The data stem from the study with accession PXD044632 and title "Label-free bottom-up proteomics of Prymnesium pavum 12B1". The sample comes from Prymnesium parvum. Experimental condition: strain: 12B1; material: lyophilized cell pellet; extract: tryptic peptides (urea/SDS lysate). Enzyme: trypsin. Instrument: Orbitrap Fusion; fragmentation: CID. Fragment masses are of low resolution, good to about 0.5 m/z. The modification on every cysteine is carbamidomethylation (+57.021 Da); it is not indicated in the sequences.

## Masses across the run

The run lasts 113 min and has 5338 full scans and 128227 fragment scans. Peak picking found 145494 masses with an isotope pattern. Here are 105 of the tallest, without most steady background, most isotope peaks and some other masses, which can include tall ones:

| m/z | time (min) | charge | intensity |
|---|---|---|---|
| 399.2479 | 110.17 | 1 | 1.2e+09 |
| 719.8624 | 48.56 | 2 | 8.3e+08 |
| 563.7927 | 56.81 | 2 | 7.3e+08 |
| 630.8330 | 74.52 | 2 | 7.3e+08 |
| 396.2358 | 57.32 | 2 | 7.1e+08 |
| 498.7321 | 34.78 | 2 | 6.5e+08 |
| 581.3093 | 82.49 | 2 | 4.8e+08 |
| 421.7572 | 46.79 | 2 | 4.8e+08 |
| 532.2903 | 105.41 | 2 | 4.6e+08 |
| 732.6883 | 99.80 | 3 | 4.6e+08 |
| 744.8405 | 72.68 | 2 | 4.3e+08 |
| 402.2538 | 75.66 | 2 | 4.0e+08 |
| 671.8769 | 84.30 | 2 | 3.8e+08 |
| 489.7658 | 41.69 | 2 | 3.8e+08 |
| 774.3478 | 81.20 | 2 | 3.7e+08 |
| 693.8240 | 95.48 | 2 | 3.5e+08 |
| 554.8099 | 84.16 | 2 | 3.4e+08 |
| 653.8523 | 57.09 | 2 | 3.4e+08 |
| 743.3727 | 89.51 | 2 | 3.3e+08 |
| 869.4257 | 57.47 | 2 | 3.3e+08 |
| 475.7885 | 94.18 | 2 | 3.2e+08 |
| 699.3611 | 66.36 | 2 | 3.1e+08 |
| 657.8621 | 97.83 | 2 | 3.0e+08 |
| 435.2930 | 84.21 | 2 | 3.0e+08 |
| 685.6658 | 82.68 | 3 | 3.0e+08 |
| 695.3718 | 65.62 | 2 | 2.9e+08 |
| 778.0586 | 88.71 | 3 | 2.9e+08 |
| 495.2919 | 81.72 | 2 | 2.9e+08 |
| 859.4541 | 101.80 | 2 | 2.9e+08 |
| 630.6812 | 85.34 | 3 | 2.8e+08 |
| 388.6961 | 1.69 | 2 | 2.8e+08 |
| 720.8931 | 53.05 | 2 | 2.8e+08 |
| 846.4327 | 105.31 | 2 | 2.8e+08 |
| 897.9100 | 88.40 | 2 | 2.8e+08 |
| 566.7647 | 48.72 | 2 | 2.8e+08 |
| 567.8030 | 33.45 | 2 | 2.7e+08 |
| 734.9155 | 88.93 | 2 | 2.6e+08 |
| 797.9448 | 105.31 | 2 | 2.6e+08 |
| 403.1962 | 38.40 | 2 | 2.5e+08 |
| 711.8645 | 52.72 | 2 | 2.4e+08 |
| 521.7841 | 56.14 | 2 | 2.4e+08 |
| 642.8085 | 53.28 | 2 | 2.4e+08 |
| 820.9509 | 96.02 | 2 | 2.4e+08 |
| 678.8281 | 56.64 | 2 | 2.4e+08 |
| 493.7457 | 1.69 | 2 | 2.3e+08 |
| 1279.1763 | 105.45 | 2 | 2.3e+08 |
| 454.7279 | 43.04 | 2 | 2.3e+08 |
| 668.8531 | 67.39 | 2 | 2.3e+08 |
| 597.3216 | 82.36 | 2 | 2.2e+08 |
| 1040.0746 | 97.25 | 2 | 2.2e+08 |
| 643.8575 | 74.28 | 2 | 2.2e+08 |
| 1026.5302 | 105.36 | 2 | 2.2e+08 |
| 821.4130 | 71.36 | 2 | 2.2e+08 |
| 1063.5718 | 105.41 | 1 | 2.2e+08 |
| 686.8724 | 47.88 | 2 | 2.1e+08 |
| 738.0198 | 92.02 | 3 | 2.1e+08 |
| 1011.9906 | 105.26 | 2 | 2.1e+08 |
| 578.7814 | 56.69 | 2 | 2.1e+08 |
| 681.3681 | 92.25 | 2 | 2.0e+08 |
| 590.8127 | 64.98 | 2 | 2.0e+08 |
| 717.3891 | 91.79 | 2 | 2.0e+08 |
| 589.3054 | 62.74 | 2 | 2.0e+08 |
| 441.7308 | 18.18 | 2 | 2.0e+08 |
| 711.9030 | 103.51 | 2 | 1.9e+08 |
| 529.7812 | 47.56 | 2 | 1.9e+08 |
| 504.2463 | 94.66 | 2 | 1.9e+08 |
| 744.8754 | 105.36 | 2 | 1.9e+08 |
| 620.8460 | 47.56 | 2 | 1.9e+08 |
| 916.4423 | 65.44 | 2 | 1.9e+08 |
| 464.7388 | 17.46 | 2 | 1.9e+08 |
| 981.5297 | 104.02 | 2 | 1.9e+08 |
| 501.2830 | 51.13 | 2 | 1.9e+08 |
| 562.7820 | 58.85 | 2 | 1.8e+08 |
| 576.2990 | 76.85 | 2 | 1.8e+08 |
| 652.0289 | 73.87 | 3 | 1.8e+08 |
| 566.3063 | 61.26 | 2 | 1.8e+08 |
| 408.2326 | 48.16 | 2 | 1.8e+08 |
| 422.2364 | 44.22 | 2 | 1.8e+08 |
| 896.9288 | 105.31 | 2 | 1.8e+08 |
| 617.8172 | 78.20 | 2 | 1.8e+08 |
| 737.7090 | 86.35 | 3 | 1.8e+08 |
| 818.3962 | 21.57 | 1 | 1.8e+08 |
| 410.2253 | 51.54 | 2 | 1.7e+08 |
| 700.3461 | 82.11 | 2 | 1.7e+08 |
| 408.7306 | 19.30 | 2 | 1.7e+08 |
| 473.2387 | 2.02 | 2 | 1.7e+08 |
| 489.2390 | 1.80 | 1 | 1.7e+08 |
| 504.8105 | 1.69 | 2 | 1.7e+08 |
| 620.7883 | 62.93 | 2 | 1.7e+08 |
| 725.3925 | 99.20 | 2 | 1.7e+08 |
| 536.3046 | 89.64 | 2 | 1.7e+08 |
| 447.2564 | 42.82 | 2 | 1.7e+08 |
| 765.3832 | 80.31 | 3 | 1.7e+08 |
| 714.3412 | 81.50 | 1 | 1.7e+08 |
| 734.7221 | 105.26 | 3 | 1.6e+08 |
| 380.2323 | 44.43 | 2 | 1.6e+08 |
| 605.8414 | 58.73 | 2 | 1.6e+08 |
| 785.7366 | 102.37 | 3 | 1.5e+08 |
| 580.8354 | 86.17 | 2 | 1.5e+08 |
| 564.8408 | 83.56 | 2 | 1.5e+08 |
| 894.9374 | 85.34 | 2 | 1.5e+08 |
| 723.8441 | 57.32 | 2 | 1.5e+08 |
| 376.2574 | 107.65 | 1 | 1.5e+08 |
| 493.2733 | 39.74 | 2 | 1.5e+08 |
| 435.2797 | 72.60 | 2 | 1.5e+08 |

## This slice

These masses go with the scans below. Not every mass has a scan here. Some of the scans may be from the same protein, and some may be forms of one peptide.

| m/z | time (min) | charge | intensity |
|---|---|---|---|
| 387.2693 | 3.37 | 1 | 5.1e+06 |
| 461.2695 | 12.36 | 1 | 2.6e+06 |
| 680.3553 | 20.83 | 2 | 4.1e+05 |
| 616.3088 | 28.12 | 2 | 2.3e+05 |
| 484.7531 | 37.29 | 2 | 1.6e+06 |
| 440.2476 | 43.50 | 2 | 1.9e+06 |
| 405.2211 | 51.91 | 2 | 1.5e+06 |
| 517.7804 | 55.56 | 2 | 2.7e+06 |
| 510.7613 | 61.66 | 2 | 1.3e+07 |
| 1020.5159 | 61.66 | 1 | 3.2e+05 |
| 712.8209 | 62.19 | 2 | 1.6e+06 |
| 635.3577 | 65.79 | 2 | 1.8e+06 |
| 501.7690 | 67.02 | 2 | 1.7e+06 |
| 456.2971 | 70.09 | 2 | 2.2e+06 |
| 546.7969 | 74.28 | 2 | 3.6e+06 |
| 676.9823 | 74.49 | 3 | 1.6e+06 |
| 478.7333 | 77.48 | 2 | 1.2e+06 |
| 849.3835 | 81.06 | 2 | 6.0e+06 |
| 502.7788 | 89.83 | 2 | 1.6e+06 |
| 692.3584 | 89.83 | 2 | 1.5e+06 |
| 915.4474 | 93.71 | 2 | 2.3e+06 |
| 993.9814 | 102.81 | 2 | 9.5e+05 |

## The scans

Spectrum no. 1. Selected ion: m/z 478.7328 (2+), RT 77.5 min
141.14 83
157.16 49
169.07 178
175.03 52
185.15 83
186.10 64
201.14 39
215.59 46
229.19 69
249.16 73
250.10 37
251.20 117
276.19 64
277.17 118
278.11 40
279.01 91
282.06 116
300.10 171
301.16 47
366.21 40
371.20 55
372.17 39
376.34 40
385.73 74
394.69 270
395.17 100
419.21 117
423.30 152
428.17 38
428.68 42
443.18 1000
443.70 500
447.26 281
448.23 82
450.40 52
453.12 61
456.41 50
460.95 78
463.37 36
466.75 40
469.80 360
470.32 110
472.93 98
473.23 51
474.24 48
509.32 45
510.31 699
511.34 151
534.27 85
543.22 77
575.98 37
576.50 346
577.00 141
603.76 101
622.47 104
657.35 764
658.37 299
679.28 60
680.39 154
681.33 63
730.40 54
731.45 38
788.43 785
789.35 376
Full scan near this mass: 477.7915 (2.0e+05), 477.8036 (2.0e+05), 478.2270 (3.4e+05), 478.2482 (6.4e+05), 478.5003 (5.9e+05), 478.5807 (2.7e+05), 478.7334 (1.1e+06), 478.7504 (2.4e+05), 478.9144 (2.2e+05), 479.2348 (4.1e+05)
Fragment ions: y1 175.03, y2 276.19, y3 423.30, y4 510.31, y5 657.35, y6 788.43, y6^2 394.69, y7^2 443.18, b2 169.07, b3 300.10, b4 447.26, b5 534.27, b6 681.33, y1-H2O 157.16, b3-H2O 282.06, a2 141.14, a4 419.21, parent-H2O^2 469.80, b4 iso1 448.23, y4 iso1 511.34, y5 iso1 658.37, y6 iso1 789.35
Proposed peptide: APMFSFTR - 0.99

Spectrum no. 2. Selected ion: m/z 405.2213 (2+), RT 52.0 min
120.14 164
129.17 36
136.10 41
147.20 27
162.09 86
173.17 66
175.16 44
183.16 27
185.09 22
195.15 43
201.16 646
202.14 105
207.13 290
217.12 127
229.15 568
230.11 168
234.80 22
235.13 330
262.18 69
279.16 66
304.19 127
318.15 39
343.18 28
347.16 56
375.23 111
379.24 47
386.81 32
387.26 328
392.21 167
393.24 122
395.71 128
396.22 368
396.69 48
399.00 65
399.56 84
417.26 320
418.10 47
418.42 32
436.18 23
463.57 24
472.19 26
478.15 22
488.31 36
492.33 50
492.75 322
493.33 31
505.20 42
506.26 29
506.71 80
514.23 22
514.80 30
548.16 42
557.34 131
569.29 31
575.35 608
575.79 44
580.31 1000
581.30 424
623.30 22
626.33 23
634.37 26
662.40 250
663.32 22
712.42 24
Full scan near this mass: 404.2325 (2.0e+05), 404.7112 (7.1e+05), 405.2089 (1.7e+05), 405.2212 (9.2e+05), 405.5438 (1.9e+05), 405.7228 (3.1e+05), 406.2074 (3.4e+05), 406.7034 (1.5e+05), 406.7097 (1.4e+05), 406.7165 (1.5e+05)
Fragment ions: y1 147.20, y2 262.18, y3 375.23, y4 488.31, y5 575.35, y6 662.40, b2 235.13, y1-H2O 129.17, y5-H2O 557.34, b2-H2O 217.12, b3-H2O 304.19, b4-H2O 417.26, a2 207.13, parent-H2O^2 396.22, b4-H2O iso1 418.10
Proposed peptide: FSSILDK - 0.99

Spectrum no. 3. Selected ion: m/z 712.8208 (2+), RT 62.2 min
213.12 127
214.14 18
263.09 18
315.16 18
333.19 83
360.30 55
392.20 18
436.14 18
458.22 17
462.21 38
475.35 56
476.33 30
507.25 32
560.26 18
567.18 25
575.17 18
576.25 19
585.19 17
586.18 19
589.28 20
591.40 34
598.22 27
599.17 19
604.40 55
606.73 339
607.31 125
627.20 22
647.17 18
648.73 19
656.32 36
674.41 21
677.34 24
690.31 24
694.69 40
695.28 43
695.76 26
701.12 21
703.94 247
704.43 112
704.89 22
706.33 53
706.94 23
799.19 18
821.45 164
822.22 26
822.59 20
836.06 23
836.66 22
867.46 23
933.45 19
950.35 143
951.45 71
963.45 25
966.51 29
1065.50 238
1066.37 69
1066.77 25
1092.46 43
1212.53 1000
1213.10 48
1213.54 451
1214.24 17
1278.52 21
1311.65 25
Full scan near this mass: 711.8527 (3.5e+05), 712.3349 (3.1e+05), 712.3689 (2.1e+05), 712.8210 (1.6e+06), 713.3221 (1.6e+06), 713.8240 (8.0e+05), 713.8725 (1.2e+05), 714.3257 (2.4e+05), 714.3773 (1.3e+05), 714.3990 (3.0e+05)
Fragment ions: y3 333.19, y4 462.21, y5 591.40, y6 706.33, y7 821.45, y8 950.35, y9 1065.50, y10 1212.53, y10^2 606.73, y11 1311.65, y11^2 656.32, b2 213.12, b3 360.30, b4 475.35, b5 604.40, b8 963.45, b9 1092.46, b11 1278.52, parent-H2O^2 703.94, y8 iso1 951.45, y9 iso1 1066.37
Proposed peptide: IVFDEDDEESVK - 0.99

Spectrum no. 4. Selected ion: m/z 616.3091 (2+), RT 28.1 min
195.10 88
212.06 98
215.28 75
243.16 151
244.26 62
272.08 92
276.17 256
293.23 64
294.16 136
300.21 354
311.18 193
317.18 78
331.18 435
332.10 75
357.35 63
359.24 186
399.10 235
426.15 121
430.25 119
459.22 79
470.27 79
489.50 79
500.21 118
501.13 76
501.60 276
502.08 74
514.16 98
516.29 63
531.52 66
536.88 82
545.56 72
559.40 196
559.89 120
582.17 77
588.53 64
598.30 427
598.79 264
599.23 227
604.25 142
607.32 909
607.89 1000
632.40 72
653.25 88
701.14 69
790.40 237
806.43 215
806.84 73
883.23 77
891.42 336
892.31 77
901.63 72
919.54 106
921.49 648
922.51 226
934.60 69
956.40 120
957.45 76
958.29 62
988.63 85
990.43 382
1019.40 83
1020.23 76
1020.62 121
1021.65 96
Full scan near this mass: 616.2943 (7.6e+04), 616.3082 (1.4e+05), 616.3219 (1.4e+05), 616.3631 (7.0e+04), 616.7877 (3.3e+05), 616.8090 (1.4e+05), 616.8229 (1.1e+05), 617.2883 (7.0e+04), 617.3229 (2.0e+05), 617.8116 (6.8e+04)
Fragment ions: y3 331.18, y4 430.25, y6 632.40, y8 806.43, y9 921.49, y10 1020.62, y11^2 559.40, b2 212.06, b3 311.18, b4 426.15, b2-NH3 195.10, b3-H2O 293.23, b3-NH3 294.16, b6-H2O 582.17, parent-H2O^2 607.32, y9 iso1 922.51, y10 iso1 1021.65
Proposed peptide: NPVDSSTTVSPK - 0.99

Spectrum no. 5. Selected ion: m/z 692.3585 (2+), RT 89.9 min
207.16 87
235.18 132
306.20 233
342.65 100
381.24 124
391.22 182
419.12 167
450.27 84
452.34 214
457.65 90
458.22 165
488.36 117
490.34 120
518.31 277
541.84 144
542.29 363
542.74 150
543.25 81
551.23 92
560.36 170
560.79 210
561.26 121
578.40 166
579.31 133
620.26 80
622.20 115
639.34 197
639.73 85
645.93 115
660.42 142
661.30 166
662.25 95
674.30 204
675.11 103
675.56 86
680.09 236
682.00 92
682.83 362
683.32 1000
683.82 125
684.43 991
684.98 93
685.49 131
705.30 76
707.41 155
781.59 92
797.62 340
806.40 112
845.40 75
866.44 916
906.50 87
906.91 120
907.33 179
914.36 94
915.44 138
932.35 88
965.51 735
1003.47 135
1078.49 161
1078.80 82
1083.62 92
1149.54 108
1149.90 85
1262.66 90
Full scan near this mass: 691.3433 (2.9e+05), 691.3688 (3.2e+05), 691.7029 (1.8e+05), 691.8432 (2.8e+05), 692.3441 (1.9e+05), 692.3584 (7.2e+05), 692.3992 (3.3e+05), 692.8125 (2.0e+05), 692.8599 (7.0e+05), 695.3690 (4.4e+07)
Fragment ions: y3 381.24, y4 452.34, y5 551.23, y8 866.44, y9 965.51, y10 1078.49, y11 1149.54, b2 235.18, b3 306.20, b4 419.12, b5 518.31, b9 932.35, b10 1003.47, a2 207.16, a4 391.22, a5 490.34, parent-H2O^2 683.32
Proposed peptide: YAALVDEAVAYAK - 0.99

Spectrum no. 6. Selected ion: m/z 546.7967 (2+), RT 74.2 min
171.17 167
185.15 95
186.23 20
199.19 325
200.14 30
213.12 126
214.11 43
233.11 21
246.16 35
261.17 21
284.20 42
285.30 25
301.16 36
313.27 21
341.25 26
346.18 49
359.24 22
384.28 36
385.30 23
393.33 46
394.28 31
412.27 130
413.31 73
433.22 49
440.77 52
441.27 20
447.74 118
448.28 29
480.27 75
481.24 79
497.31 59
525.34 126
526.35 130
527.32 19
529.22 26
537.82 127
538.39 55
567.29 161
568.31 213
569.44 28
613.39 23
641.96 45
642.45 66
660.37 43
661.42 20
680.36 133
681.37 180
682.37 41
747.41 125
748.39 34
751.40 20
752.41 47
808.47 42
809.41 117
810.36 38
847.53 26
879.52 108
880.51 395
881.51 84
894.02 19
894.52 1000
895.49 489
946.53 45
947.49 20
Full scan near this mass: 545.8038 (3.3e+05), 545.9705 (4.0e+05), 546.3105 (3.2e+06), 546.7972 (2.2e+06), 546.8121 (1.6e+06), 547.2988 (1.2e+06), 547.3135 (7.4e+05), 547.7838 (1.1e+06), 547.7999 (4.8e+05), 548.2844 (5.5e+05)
Fragment ions: y2 246.16, y3 359.24, y6 660.37, y7 747.41, y8 894.52, y8^2 447.74, y9^2 497.31, b2 199.19, b3 346.18, b4 433.22, b8 847.53, b9 946.53, y3-H2O 341.25, y6-H2O 642.45, a2 171.17, parent-H2O^2 537.82, y6 iso1 661.42, y7 iso1 748.39, y8 iso1 895.49, b9 iso1 947.49
Proposed peptide: VVFSDADLVK - 0.99

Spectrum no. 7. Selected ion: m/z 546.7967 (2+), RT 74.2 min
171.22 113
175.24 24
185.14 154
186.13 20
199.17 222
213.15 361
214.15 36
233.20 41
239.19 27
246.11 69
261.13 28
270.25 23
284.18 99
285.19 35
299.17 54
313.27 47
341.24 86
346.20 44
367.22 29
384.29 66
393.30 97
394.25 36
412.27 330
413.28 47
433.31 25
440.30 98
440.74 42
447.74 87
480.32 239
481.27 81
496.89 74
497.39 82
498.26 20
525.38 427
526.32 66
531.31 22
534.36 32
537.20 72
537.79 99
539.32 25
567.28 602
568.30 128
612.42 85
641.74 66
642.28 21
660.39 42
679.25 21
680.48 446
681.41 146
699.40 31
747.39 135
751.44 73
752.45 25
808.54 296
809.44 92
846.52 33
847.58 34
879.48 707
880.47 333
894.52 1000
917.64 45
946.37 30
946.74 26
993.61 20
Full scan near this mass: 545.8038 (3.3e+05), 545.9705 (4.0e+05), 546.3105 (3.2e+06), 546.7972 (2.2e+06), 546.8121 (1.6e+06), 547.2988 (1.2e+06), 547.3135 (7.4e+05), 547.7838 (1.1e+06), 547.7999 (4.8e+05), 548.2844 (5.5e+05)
Same precursor as scan 6 and at about the same time. The peaks in common include scan 6's b8, b9, y2, y6, y7, y8, y8^2 and y9^2.
Fragment ions: y2 246.11, y6 660.39, y7 747.39, y8 894.52, y8^2 447.74, y9 993.61, y9^2 497.39, b2 199.17, b3 346.20, b4 433.31, b8 847.58, b9 946.37, y3-H2O 341.24, y6-H2O 642.28, a2 171.22, parent-H2O^2 537.79
Proposed peptide: VVFSDADLVK - 0.99

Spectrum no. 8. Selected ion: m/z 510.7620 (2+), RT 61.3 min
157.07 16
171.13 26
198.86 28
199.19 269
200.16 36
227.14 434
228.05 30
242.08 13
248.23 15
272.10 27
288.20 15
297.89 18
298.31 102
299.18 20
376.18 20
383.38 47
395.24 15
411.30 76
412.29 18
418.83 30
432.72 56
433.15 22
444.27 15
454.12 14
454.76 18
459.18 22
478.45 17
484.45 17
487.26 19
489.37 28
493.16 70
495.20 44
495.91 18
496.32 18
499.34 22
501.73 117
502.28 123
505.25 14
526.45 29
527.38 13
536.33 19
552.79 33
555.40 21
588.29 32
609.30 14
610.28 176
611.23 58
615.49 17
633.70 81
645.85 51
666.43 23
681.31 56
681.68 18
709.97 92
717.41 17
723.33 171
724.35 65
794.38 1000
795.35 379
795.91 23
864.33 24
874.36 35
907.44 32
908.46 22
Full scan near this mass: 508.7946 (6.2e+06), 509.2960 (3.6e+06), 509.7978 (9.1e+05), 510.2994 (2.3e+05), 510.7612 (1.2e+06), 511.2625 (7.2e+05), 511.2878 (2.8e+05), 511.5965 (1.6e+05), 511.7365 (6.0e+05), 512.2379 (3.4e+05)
Fragment ions: y4 495.20, y5 610.28, y6 723.33, y7 794.38, y8 907.44, b2 227.14, b3 298.31, b4 411.30, b5 526.45, b8 874.36, a2 199.19, a4 383.38, parent-H2O^2 501.73, b4 iso1 412.29, b5 iso1 527.38, y5 iso1 611.23, y6 iso1 724.35, y7 iso1 795.35, y8 iso1 908.46
Proposed peptide: ILAIDCGMK - 0.99

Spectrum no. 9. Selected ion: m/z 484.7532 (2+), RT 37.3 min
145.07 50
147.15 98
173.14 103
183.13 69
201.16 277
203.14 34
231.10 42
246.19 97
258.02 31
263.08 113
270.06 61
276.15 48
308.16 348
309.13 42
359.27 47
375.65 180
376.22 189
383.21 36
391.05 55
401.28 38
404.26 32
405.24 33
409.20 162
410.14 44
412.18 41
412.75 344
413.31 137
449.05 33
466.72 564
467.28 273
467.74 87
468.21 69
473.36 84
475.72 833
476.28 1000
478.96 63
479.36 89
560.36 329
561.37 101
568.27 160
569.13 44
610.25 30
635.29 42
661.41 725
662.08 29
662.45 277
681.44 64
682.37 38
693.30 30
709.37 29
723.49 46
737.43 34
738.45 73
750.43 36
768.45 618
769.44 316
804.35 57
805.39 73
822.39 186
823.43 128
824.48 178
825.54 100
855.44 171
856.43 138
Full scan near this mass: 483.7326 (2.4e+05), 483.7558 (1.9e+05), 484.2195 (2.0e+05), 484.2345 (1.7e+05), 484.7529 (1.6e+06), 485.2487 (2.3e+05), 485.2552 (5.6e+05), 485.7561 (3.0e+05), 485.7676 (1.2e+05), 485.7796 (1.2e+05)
Fragment ions: y1 147.15, y2 246.19, y3 359.27, y4 473.36, y5 560.36, y6 661.41, y7 824.48, y7^2 412.75, b2 145.07, b3 308.16, b4 409.20, b6 610.25, b7 723.49, b8 822.39, b8-H2O 804.35, b8-NH3 805.39, parent-H2O^2 475.72, b4 iso1 410.14, y5 iso1 561.37, y7 iso1 825.54
Proposed peptide: SGYTSNLVK - 0.99

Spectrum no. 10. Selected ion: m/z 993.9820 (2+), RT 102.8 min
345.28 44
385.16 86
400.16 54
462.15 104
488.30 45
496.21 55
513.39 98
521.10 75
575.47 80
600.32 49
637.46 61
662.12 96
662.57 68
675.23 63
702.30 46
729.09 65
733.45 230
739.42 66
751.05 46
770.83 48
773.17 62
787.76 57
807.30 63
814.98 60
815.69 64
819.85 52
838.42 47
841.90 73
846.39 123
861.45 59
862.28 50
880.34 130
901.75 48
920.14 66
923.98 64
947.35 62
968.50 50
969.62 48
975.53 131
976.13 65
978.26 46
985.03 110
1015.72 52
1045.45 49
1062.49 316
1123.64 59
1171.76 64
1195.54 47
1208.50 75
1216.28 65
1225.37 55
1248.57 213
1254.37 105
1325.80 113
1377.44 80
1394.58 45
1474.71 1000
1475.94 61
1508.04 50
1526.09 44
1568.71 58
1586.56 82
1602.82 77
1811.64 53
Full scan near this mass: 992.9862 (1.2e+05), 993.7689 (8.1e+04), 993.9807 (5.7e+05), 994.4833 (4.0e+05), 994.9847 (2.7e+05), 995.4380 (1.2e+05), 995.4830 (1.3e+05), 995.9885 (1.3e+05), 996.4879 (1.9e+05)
Fragment ions: y4 462.15, y5 575.47, y6 662.12, y7 733.45, y8 846.39, y9 975.53, y9^2 488.30, y10 1062.49, y11 1248.57, y12 1377.44, y13 1474.71, y14 1602.82, b4 385.16, b5 513.39, b7 739.42, b11 1254.37, b12 1325.80, y10-NH3 1045.45, b5-NH3 496.21, b10-H2O 1123.64, b13-H2O 1394.58, parent-H2O^2 985.03
Proposed peptide: IGVDQPEWSELASIDEAK - 0.99

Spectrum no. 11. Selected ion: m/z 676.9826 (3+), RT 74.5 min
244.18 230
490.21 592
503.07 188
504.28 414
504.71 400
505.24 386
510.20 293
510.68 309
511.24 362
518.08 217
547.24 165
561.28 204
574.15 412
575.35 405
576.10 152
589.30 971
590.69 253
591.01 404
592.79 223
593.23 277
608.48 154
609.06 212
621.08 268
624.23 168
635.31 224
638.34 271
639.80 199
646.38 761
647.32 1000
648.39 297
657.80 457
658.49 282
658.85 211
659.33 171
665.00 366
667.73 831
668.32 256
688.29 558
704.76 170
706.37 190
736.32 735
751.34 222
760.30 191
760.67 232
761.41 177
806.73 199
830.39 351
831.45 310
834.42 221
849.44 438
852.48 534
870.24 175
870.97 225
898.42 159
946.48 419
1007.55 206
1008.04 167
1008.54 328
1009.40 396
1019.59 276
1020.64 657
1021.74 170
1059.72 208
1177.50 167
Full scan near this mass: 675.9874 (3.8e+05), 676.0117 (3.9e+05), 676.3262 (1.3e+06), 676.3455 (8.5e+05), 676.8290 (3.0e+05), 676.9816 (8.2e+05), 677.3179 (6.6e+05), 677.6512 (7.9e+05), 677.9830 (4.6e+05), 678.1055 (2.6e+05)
Fragment ions: y4 490.21, y6 736.32, y7 849.44, y8 1009.40, y10 1177.50, y10^2 589.30, y11^2 639.80, b3 244.18, b6 593.23, b8 751.34, b9 852.48, b11 1020.64, b11^2 511.24, b12^2 591.01, b13^2 647.32, b14^2 704.76, b9-H2O 834.42, b13-H2O^2 638.34, b11 iso1 1021.74
Proposed peptide: SGVHVLGTTPACIDMAEDR - 0.99

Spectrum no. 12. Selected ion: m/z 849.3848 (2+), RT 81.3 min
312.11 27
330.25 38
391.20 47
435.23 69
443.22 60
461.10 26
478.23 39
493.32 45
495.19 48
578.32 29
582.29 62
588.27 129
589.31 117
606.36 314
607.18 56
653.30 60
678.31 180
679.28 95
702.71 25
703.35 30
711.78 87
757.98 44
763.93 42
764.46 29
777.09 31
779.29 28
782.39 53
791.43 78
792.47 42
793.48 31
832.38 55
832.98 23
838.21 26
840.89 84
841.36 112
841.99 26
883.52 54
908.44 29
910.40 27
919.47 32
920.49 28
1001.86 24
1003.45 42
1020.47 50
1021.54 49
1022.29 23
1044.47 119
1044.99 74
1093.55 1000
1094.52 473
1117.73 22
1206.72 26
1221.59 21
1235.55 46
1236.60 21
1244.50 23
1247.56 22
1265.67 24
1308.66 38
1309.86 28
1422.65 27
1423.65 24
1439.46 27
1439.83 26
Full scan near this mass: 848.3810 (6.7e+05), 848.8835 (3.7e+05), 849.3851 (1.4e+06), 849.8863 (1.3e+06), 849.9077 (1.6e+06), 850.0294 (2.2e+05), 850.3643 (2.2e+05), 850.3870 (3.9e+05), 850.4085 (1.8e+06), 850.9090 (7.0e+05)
Fragment ions: y4 493.32, y6 678.31, y7 791.43, y8 919.47, b7 779.29, b9 1020.47, b9-NH3 1003.45, parent-NH3^2 841.36, y6 iso1 679.28, y7 iso1 792.47
Proposed peptide: MQGFSDLQIGQCTGR - 0.90

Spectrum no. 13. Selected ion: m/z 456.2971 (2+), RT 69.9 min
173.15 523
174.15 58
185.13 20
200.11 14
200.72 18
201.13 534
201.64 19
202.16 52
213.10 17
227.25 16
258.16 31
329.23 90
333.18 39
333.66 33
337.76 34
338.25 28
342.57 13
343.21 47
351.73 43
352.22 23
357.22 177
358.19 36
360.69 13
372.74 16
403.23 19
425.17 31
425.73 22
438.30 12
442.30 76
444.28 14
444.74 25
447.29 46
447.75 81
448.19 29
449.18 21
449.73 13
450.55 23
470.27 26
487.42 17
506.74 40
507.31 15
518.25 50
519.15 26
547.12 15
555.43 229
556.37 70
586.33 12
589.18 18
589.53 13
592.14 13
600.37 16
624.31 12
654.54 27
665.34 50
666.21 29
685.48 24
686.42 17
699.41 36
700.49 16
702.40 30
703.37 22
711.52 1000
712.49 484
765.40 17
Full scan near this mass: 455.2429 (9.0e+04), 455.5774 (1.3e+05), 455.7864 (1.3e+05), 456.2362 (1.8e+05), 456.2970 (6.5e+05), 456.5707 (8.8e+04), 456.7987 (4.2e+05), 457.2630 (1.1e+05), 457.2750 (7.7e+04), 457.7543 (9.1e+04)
Fragment ions: y5 555.43, y6 654.54, y7 711.52, b2 201.13, b3 258.16, b4 357.22, b5 470.27, a2 173.15, a4 329.23, b4 iso1 358.19, y5 iso1 556.37, y7 iso1 712.49
Proposed peptide: SIGVLPVVK - 0.99

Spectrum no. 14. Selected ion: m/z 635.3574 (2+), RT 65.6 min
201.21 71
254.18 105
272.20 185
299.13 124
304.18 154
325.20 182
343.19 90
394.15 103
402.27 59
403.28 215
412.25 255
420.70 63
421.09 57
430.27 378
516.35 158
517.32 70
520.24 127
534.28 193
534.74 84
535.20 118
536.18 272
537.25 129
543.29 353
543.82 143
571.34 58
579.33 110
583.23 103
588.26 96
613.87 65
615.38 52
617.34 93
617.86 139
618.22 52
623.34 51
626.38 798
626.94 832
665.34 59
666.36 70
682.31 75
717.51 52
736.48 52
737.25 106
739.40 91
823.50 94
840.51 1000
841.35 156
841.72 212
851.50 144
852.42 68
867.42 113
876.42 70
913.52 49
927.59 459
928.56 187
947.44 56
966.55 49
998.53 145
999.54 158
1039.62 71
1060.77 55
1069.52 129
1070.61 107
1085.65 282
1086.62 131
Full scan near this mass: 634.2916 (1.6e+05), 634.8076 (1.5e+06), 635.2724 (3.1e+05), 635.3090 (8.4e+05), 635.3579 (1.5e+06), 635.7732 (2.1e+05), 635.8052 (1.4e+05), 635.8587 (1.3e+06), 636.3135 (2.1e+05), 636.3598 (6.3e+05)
Fragment ions: y2 304.18, y3 403.28, y4 516.35, y5 615.38, y7 840.51, y7^2 420.70, y8 927.59, y9 998.53, y10 1085.65, y10^2 543.29, b3 272.20, b4 343.19, b5 430.27, b9 867.42, b10 966.55, y7-NH3 823.50, b3-H2O 254.18, b4-H2O 325.20, b5-H2O 412.25, b8-H2O 736.48, a5 402.27, parent-H2O^2 626.38, y4 iso1 517.32, y7 iso1 841.35, y8 iso1 928.56, y10 iso1 1086.62
Proposed peptide: ALSASPQVLVER - 0.99

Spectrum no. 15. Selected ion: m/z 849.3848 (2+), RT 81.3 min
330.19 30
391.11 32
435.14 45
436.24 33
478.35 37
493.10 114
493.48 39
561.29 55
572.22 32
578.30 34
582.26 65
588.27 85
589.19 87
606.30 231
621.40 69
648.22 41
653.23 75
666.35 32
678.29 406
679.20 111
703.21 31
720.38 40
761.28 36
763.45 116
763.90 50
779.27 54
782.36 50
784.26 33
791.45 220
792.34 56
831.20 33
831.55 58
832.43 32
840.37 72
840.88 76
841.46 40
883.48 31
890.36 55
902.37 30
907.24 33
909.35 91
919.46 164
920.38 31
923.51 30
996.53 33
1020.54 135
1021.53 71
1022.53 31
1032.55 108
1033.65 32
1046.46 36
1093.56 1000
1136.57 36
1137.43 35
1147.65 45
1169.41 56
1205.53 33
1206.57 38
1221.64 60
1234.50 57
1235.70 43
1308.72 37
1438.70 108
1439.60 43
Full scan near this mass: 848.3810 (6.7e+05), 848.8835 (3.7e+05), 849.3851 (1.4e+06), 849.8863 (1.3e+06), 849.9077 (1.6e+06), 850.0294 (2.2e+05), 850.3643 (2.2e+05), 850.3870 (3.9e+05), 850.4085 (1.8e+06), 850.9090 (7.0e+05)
The same precursor as scan 12 and at about the same time. The peaks in common include scan 12's b7, b9, y4, y6, y7 and y8.
Fragment ions: y4 493.10, y5 621.40, y6 678.29, y7 791.45, y8 919.46, y9 1032.55, y10 1147.65, y13 1438.70, b6 666.35, b7 779.27, b9 1020.54, b11 1205.53, y8-NH3 902.37, b6-H2O 648.22, b7-H2O 761.28, b8-NH3 890.36, parent-H2O^2 840.37, y6 iso1 679.20, y7 iso1 792.34, y8 iso1 920.38, b9 iso1 1021.53, y9 iso1 1033.65, y13 iso1 1439.60
Proposed peptide: MQGFSDLQIGQCTGR - 0.99

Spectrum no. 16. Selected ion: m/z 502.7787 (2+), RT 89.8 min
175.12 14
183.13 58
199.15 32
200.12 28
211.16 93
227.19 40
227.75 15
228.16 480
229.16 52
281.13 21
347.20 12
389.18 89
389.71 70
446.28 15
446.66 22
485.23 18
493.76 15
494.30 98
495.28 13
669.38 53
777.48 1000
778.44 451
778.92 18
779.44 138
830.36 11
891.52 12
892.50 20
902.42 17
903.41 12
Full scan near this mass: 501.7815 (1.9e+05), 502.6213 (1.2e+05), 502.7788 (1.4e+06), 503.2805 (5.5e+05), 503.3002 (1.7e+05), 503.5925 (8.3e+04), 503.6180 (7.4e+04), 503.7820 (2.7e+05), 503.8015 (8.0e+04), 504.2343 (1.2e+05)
Fragment ions: y3 347.20, y6 777.48, y6^2 389.18, b2 228.16, b2-NH3 211.16, y6 iso1 778.44
Proposed peptide: INPWFLSK - 0.99

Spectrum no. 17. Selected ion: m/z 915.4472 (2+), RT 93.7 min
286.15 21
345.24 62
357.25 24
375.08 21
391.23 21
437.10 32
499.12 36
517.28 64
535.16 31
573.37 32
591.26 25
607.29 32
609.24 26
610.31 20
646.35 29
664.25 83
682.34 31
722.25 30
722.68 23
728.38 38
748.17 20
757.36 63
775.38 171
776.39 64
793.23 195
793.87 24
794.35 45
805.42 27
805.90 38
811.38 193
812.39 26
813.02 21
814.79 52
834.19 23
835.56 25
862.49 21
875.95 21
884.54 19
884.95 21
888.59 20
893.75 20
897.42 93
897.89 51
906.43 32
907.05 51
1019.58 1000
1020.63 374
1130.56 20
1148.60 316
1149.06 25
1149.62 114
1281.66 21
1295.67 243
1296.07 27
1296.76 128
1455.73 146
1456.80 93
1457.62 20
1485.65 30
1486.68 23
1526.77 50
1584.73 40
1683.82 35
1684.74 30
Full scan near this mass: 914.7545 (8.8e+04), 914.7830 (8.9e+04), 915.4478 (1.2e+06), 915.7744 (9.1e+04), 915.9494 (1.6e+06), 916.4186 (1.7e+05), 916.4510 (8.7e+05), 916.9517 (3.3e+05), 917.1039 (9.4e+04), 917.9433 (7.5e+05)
Fragment ions: y3 345.24, y5 607.29, y7 835.56, y9 1019.58, y10 1148.60, y11 1295.67, y12 1455.73, y12^2 728.38, y13 1526.77, b4 375.08, b5 535.16, b6 682.34, b7 811.38, b13 1485.65, b14 1584.73, b15 1683.82, y10-H2O 1130.56, b3-H2O 286.15, b4-H2O 357.25, b5-H2O 517.28, b6-H2O 664.25, b7-H2O 793.23, parent-H2O^2 906.43, b7 iso1 812.39, y9 iso1 1020.63, y12 iso1 1456.80, b13 iso1 1486.68, b15 iso1 1684.74
Proposed peptide: TTTACFEPSLDYVVVK - 0.99

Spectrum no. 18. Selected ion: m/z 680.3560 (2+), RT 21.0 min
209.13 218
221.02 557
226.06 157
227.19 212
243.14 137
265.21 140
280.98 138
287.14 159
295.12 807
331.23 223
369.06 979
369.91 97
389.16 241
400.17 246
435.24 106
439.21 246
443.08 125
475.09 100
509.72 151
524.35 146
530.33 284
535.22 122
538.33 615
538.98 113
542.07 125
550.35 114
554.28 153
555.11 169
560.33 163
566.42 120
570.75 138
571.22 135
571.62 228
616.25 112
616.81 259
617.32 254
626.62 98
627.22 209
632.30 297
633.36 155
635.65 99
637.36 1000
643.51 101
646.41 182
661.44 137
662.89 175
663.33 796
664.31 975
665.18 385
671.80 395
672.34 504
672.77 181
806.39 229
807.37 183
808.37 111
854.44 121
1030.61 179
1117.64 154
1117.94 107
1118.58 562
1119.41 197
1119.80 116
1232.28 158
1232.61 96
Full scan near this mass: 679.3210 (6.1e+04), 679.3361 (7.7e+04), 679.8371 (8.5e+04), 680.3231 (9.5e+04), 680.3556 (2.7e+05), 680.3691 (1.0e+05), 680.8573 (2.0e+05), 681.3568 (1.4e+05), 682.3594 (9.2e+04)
Against scan 4, the neutral mass is about 128.09 Da heavier. The peaks in common include scan 4's y3, y6 and y8. Moved by the same mass: scan 4's b3 to 439.21 (b4 here), b4 to 554.28 (b5 here).
Fragment ions: y3 331.23, y6 632.30, y8 806.39, y11 1117.64, y12^2 616.25, b2 243.14, b4 439.21, b5 554.28, y2-NH3 227.19, b2-NH3 or y2-H2O 226.06, parent-H2O^2 671.80, parent-NH3^2 672.34, y6 iso1 633.36
Proposed peptide: KNPVDSSTTVSPK - 0.90

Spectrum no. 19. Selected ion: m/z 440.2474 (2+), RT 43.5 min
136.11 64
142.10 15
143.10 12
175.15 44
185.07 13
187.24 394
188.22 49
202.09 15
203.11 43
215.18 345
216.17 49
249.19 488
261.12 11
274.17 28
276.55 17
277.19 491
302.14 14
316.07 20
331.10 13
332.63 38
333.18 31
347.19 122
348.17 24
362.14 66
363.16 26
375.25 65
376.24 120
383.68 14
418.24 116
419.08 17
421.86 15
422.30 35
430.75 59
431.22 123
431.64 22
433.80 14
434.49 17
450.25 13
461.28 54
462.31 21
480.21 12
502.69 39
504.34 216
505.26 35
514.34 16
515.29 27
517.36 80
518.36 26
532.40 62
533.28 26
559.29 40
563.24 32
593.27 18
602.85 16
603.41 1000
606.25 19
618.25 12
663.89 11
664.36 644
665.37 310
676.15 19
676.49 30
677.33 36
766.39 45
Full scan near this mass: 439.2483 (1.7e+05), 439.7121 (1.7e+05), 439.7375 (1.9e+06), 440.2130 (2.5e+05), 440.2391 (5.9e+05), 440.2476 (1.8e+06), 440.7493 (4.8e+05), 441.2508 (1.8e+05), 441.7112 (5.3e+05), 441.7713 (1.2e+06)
Fragment ions: y1 175.15, y2 274.17, y3 375.25, y4 504.34, y5 603.41, y6 766.39, b2 277.19, b3 376.24, b4 505.26, a2 249.19, parent-H2O^2 431.22, imm. Y 136.11
Proposed peptide: LYVETVR - 0.99

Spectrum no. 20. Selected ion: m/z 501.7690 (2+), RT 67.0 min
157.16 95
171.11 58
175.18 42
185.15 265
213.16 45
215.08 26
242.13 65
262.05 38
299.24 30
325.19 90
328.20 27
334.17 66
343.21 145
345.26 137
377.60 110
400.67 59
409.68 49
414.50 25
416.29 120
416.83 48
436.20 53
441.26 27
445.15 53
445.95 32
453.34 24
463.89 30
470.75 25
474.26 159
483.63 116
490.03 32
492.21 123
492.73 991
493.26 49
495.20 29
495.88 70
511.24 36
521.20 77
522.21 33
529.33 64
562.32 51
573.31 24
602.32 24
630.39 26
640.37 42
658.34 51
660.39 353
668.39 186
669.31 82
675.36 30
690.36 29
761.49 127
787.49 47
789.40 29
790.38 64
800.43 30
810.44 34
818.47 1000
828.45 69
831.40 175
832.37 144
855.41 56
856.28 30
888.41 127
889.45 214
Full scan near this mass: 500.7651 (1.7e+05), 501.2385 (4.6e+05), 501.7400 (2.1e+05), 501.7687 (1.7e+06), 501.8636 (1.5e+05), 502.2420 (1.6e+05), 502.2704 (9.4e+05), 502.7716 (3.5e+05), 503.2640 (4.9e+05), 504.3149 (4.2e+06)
Fragment ions: y1 175.18, y3 345.26, y4 474.26, y5 660.39, y6 761.49, y7 818.47, y7^2 409.68, y8 889.45, b2 185.15, b3 242.13, b4 343.21, b5 529.33, b6 658.34, b8 828.45, y3-NH3 328.20, b4-H2O 325.19, b5-H2O 511.24, b6-H2O 640.37, b8-H2O 810.44, a6 630.39, a2 or y1-H2O 157.16, parent-H2O^2 492.73
Proposed peptide: LAGTWEGLR - 0.99

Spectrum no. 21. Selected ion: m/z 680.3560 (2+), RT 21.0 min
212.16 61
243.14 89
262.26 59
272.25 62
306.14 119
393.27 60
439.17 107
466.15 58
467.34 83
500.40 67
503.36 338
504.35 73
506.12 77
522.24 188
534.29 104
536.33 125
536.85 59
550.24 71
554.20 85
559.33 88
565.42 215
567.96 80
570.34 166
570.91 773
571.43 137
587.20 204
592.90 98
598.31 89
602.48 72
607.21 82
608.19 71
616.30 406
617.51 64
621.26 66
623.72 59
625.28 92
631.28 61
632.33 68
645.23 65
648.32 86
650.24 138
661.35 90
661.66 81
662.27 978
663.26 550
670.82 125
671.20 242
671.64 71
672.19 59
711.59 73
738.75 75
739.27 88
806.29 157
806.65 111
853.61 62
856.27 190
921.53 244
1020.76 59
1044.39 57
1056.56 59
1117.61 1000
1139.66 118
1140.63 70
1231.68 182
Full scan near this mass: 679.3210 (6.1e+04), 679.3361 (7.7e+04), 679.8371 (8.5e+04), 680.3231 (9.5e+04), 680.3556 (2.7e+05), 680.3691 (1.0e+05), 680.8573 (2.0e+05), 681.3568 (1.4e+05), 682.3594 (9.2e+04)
Same precursor as scan 18 and at about the same time. Recurring here: that scan's b2, b4, b5, y6, y8, y11 and y12^2.
Fragment ions: y6 632.33, y8 806.29, y9 921.53, y11 1117.61, y12 1231.68, y12^2 616.30, b2 243.14, b4 439.17, b5 554.20, b5-H2O 536.33, parent-H2O^2 671.20
Proposed peptide: KNPVDSSTTVSPK - 0.99

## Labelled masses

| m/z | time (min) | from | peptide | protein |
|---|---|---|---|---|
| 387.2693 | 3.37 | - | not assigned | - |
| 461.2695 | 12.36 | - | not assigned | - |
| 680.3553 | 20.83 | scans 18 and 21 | KNPVDSSTTVSPK | Carbamoyl-phosphate synthase (glutamine-hydrolyzing) (A0AB34JXG6) |
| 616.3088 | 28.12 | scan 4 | NPVDSSTTVSPK | Carbamoyl-phosphate synthase (glutamine-hydrolyzing) (A0AB34JXG6) |
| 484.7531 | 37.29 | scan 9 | SGYTSNLVK | Mono(ADP-ribosyl)transferase (A0AB34K2K4) |
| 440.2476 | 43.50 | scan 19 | LYVETVR | Carbamoyl-phosphate synthase (glutamine-hydrolyzing) (A0AB34JXG6) |
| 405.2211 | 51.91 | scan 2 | FSSILDK | Carbamoyl-phosphate synthase (glutamine-hydrolyzing) (A0AB34JXG6) |
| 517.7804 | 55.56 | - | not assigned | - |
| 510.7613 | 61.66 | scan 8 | ILAIDCGMK | Carbamoyl-phosphate synthase (glutamine-hydrolyzing) (A0AB34JXG6) |
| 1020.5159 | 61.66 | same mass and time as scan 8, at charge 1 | ILAIDCGMK | Carbamoyl-phosphate synthase (glutamine-hydrolyzing) (A0AB34JXG6) |
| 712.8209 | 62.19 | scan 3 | IVFDEDDEESVK | Carbamoyl-phosphate synthase (glutamine-hydrolyzing) (A0AB34JXG6) |
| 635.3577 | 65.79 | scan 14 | ALSASPQVLVER | Carbamoyl-phosphate synthase (glutamine-hydrolyzing) (A0AB34JXG6) |
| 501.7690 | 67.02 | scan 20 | LAGTWEGLR | Transaldolase (A0AB34JFS8) |
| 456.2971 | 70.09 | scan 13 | SIGVLPVVK | Carbamoyl-phosphate synthase (glutamine-hydrolyzing) (A0AB34JXG6) |
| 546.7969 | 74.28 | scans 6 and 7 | VVFSDADLVK | Carbamoyl-phosphate synthase (glutamine-hydrolyzing) (A0AB34JXG6) |
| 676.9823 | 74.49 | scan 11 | SGVHVLGTTPACIDMAEDR | Carbamoyl-phosphate synthase (glutamine-hydrolyzing) (A0AB34JXG6) |
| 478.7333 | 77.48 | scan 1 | APMFSFTR | Carbamoyl-phosphate synthase (glutamine-hydrolyzing) (A0AB34JXG6) |
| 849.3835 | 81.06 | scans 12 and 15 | MQGFSDLQIGQCTGR | Carbamoyl-phosphate synthase (glutamine-hydrolyzing) (A0AB34JXG6) |
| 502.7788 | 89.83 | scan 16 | INPWFLSK | Carbamoyl-phosphate synthase (glutamine-hydrolyzing) (A0AB34JXG6) |
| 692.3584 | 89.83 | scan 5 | YAALVDEAVAYAK | Transaldolase (A0AB34JFS8) |
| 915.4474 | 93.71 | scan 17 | TTTACFEPSLDYVVVK | Carbamoyl-phosphate synthase (glutamine-hydrolyzing) (A0AB34JXG6) |
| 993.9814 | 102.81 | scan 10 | IGVDQPEWSELASIDEAK | Carbamoyl-phosphate synthase (glutamine-hydrolyzing) (A0AB34JXG6) |

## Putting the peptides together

- Scans 1, 2, 3, 4, 6, 7, 8, 10, 11, 12, 13, 14, 15, 16, 17, 18, 19 and 21: 15 peptides of Carbamoyl-phosphate synthase (glutamine-hydrolyzing) (AB1Y20_015083, A0AB34JXG6). These scans cover residues 5-17, 214-225, 263-271, 646-657, 790-805, 905-912, 942-956, 967-975, 1114-1132, 1135-1159, 1184-1193, 1258-1264 and 1348-1355 of its 1531 residues.
- Scans 5 and 20: 2 peptides of Transaldolase (AB1Y20_023295, A0AB34JFS8). These scans cover residues 92-104 and 177-185 of its 378 residues.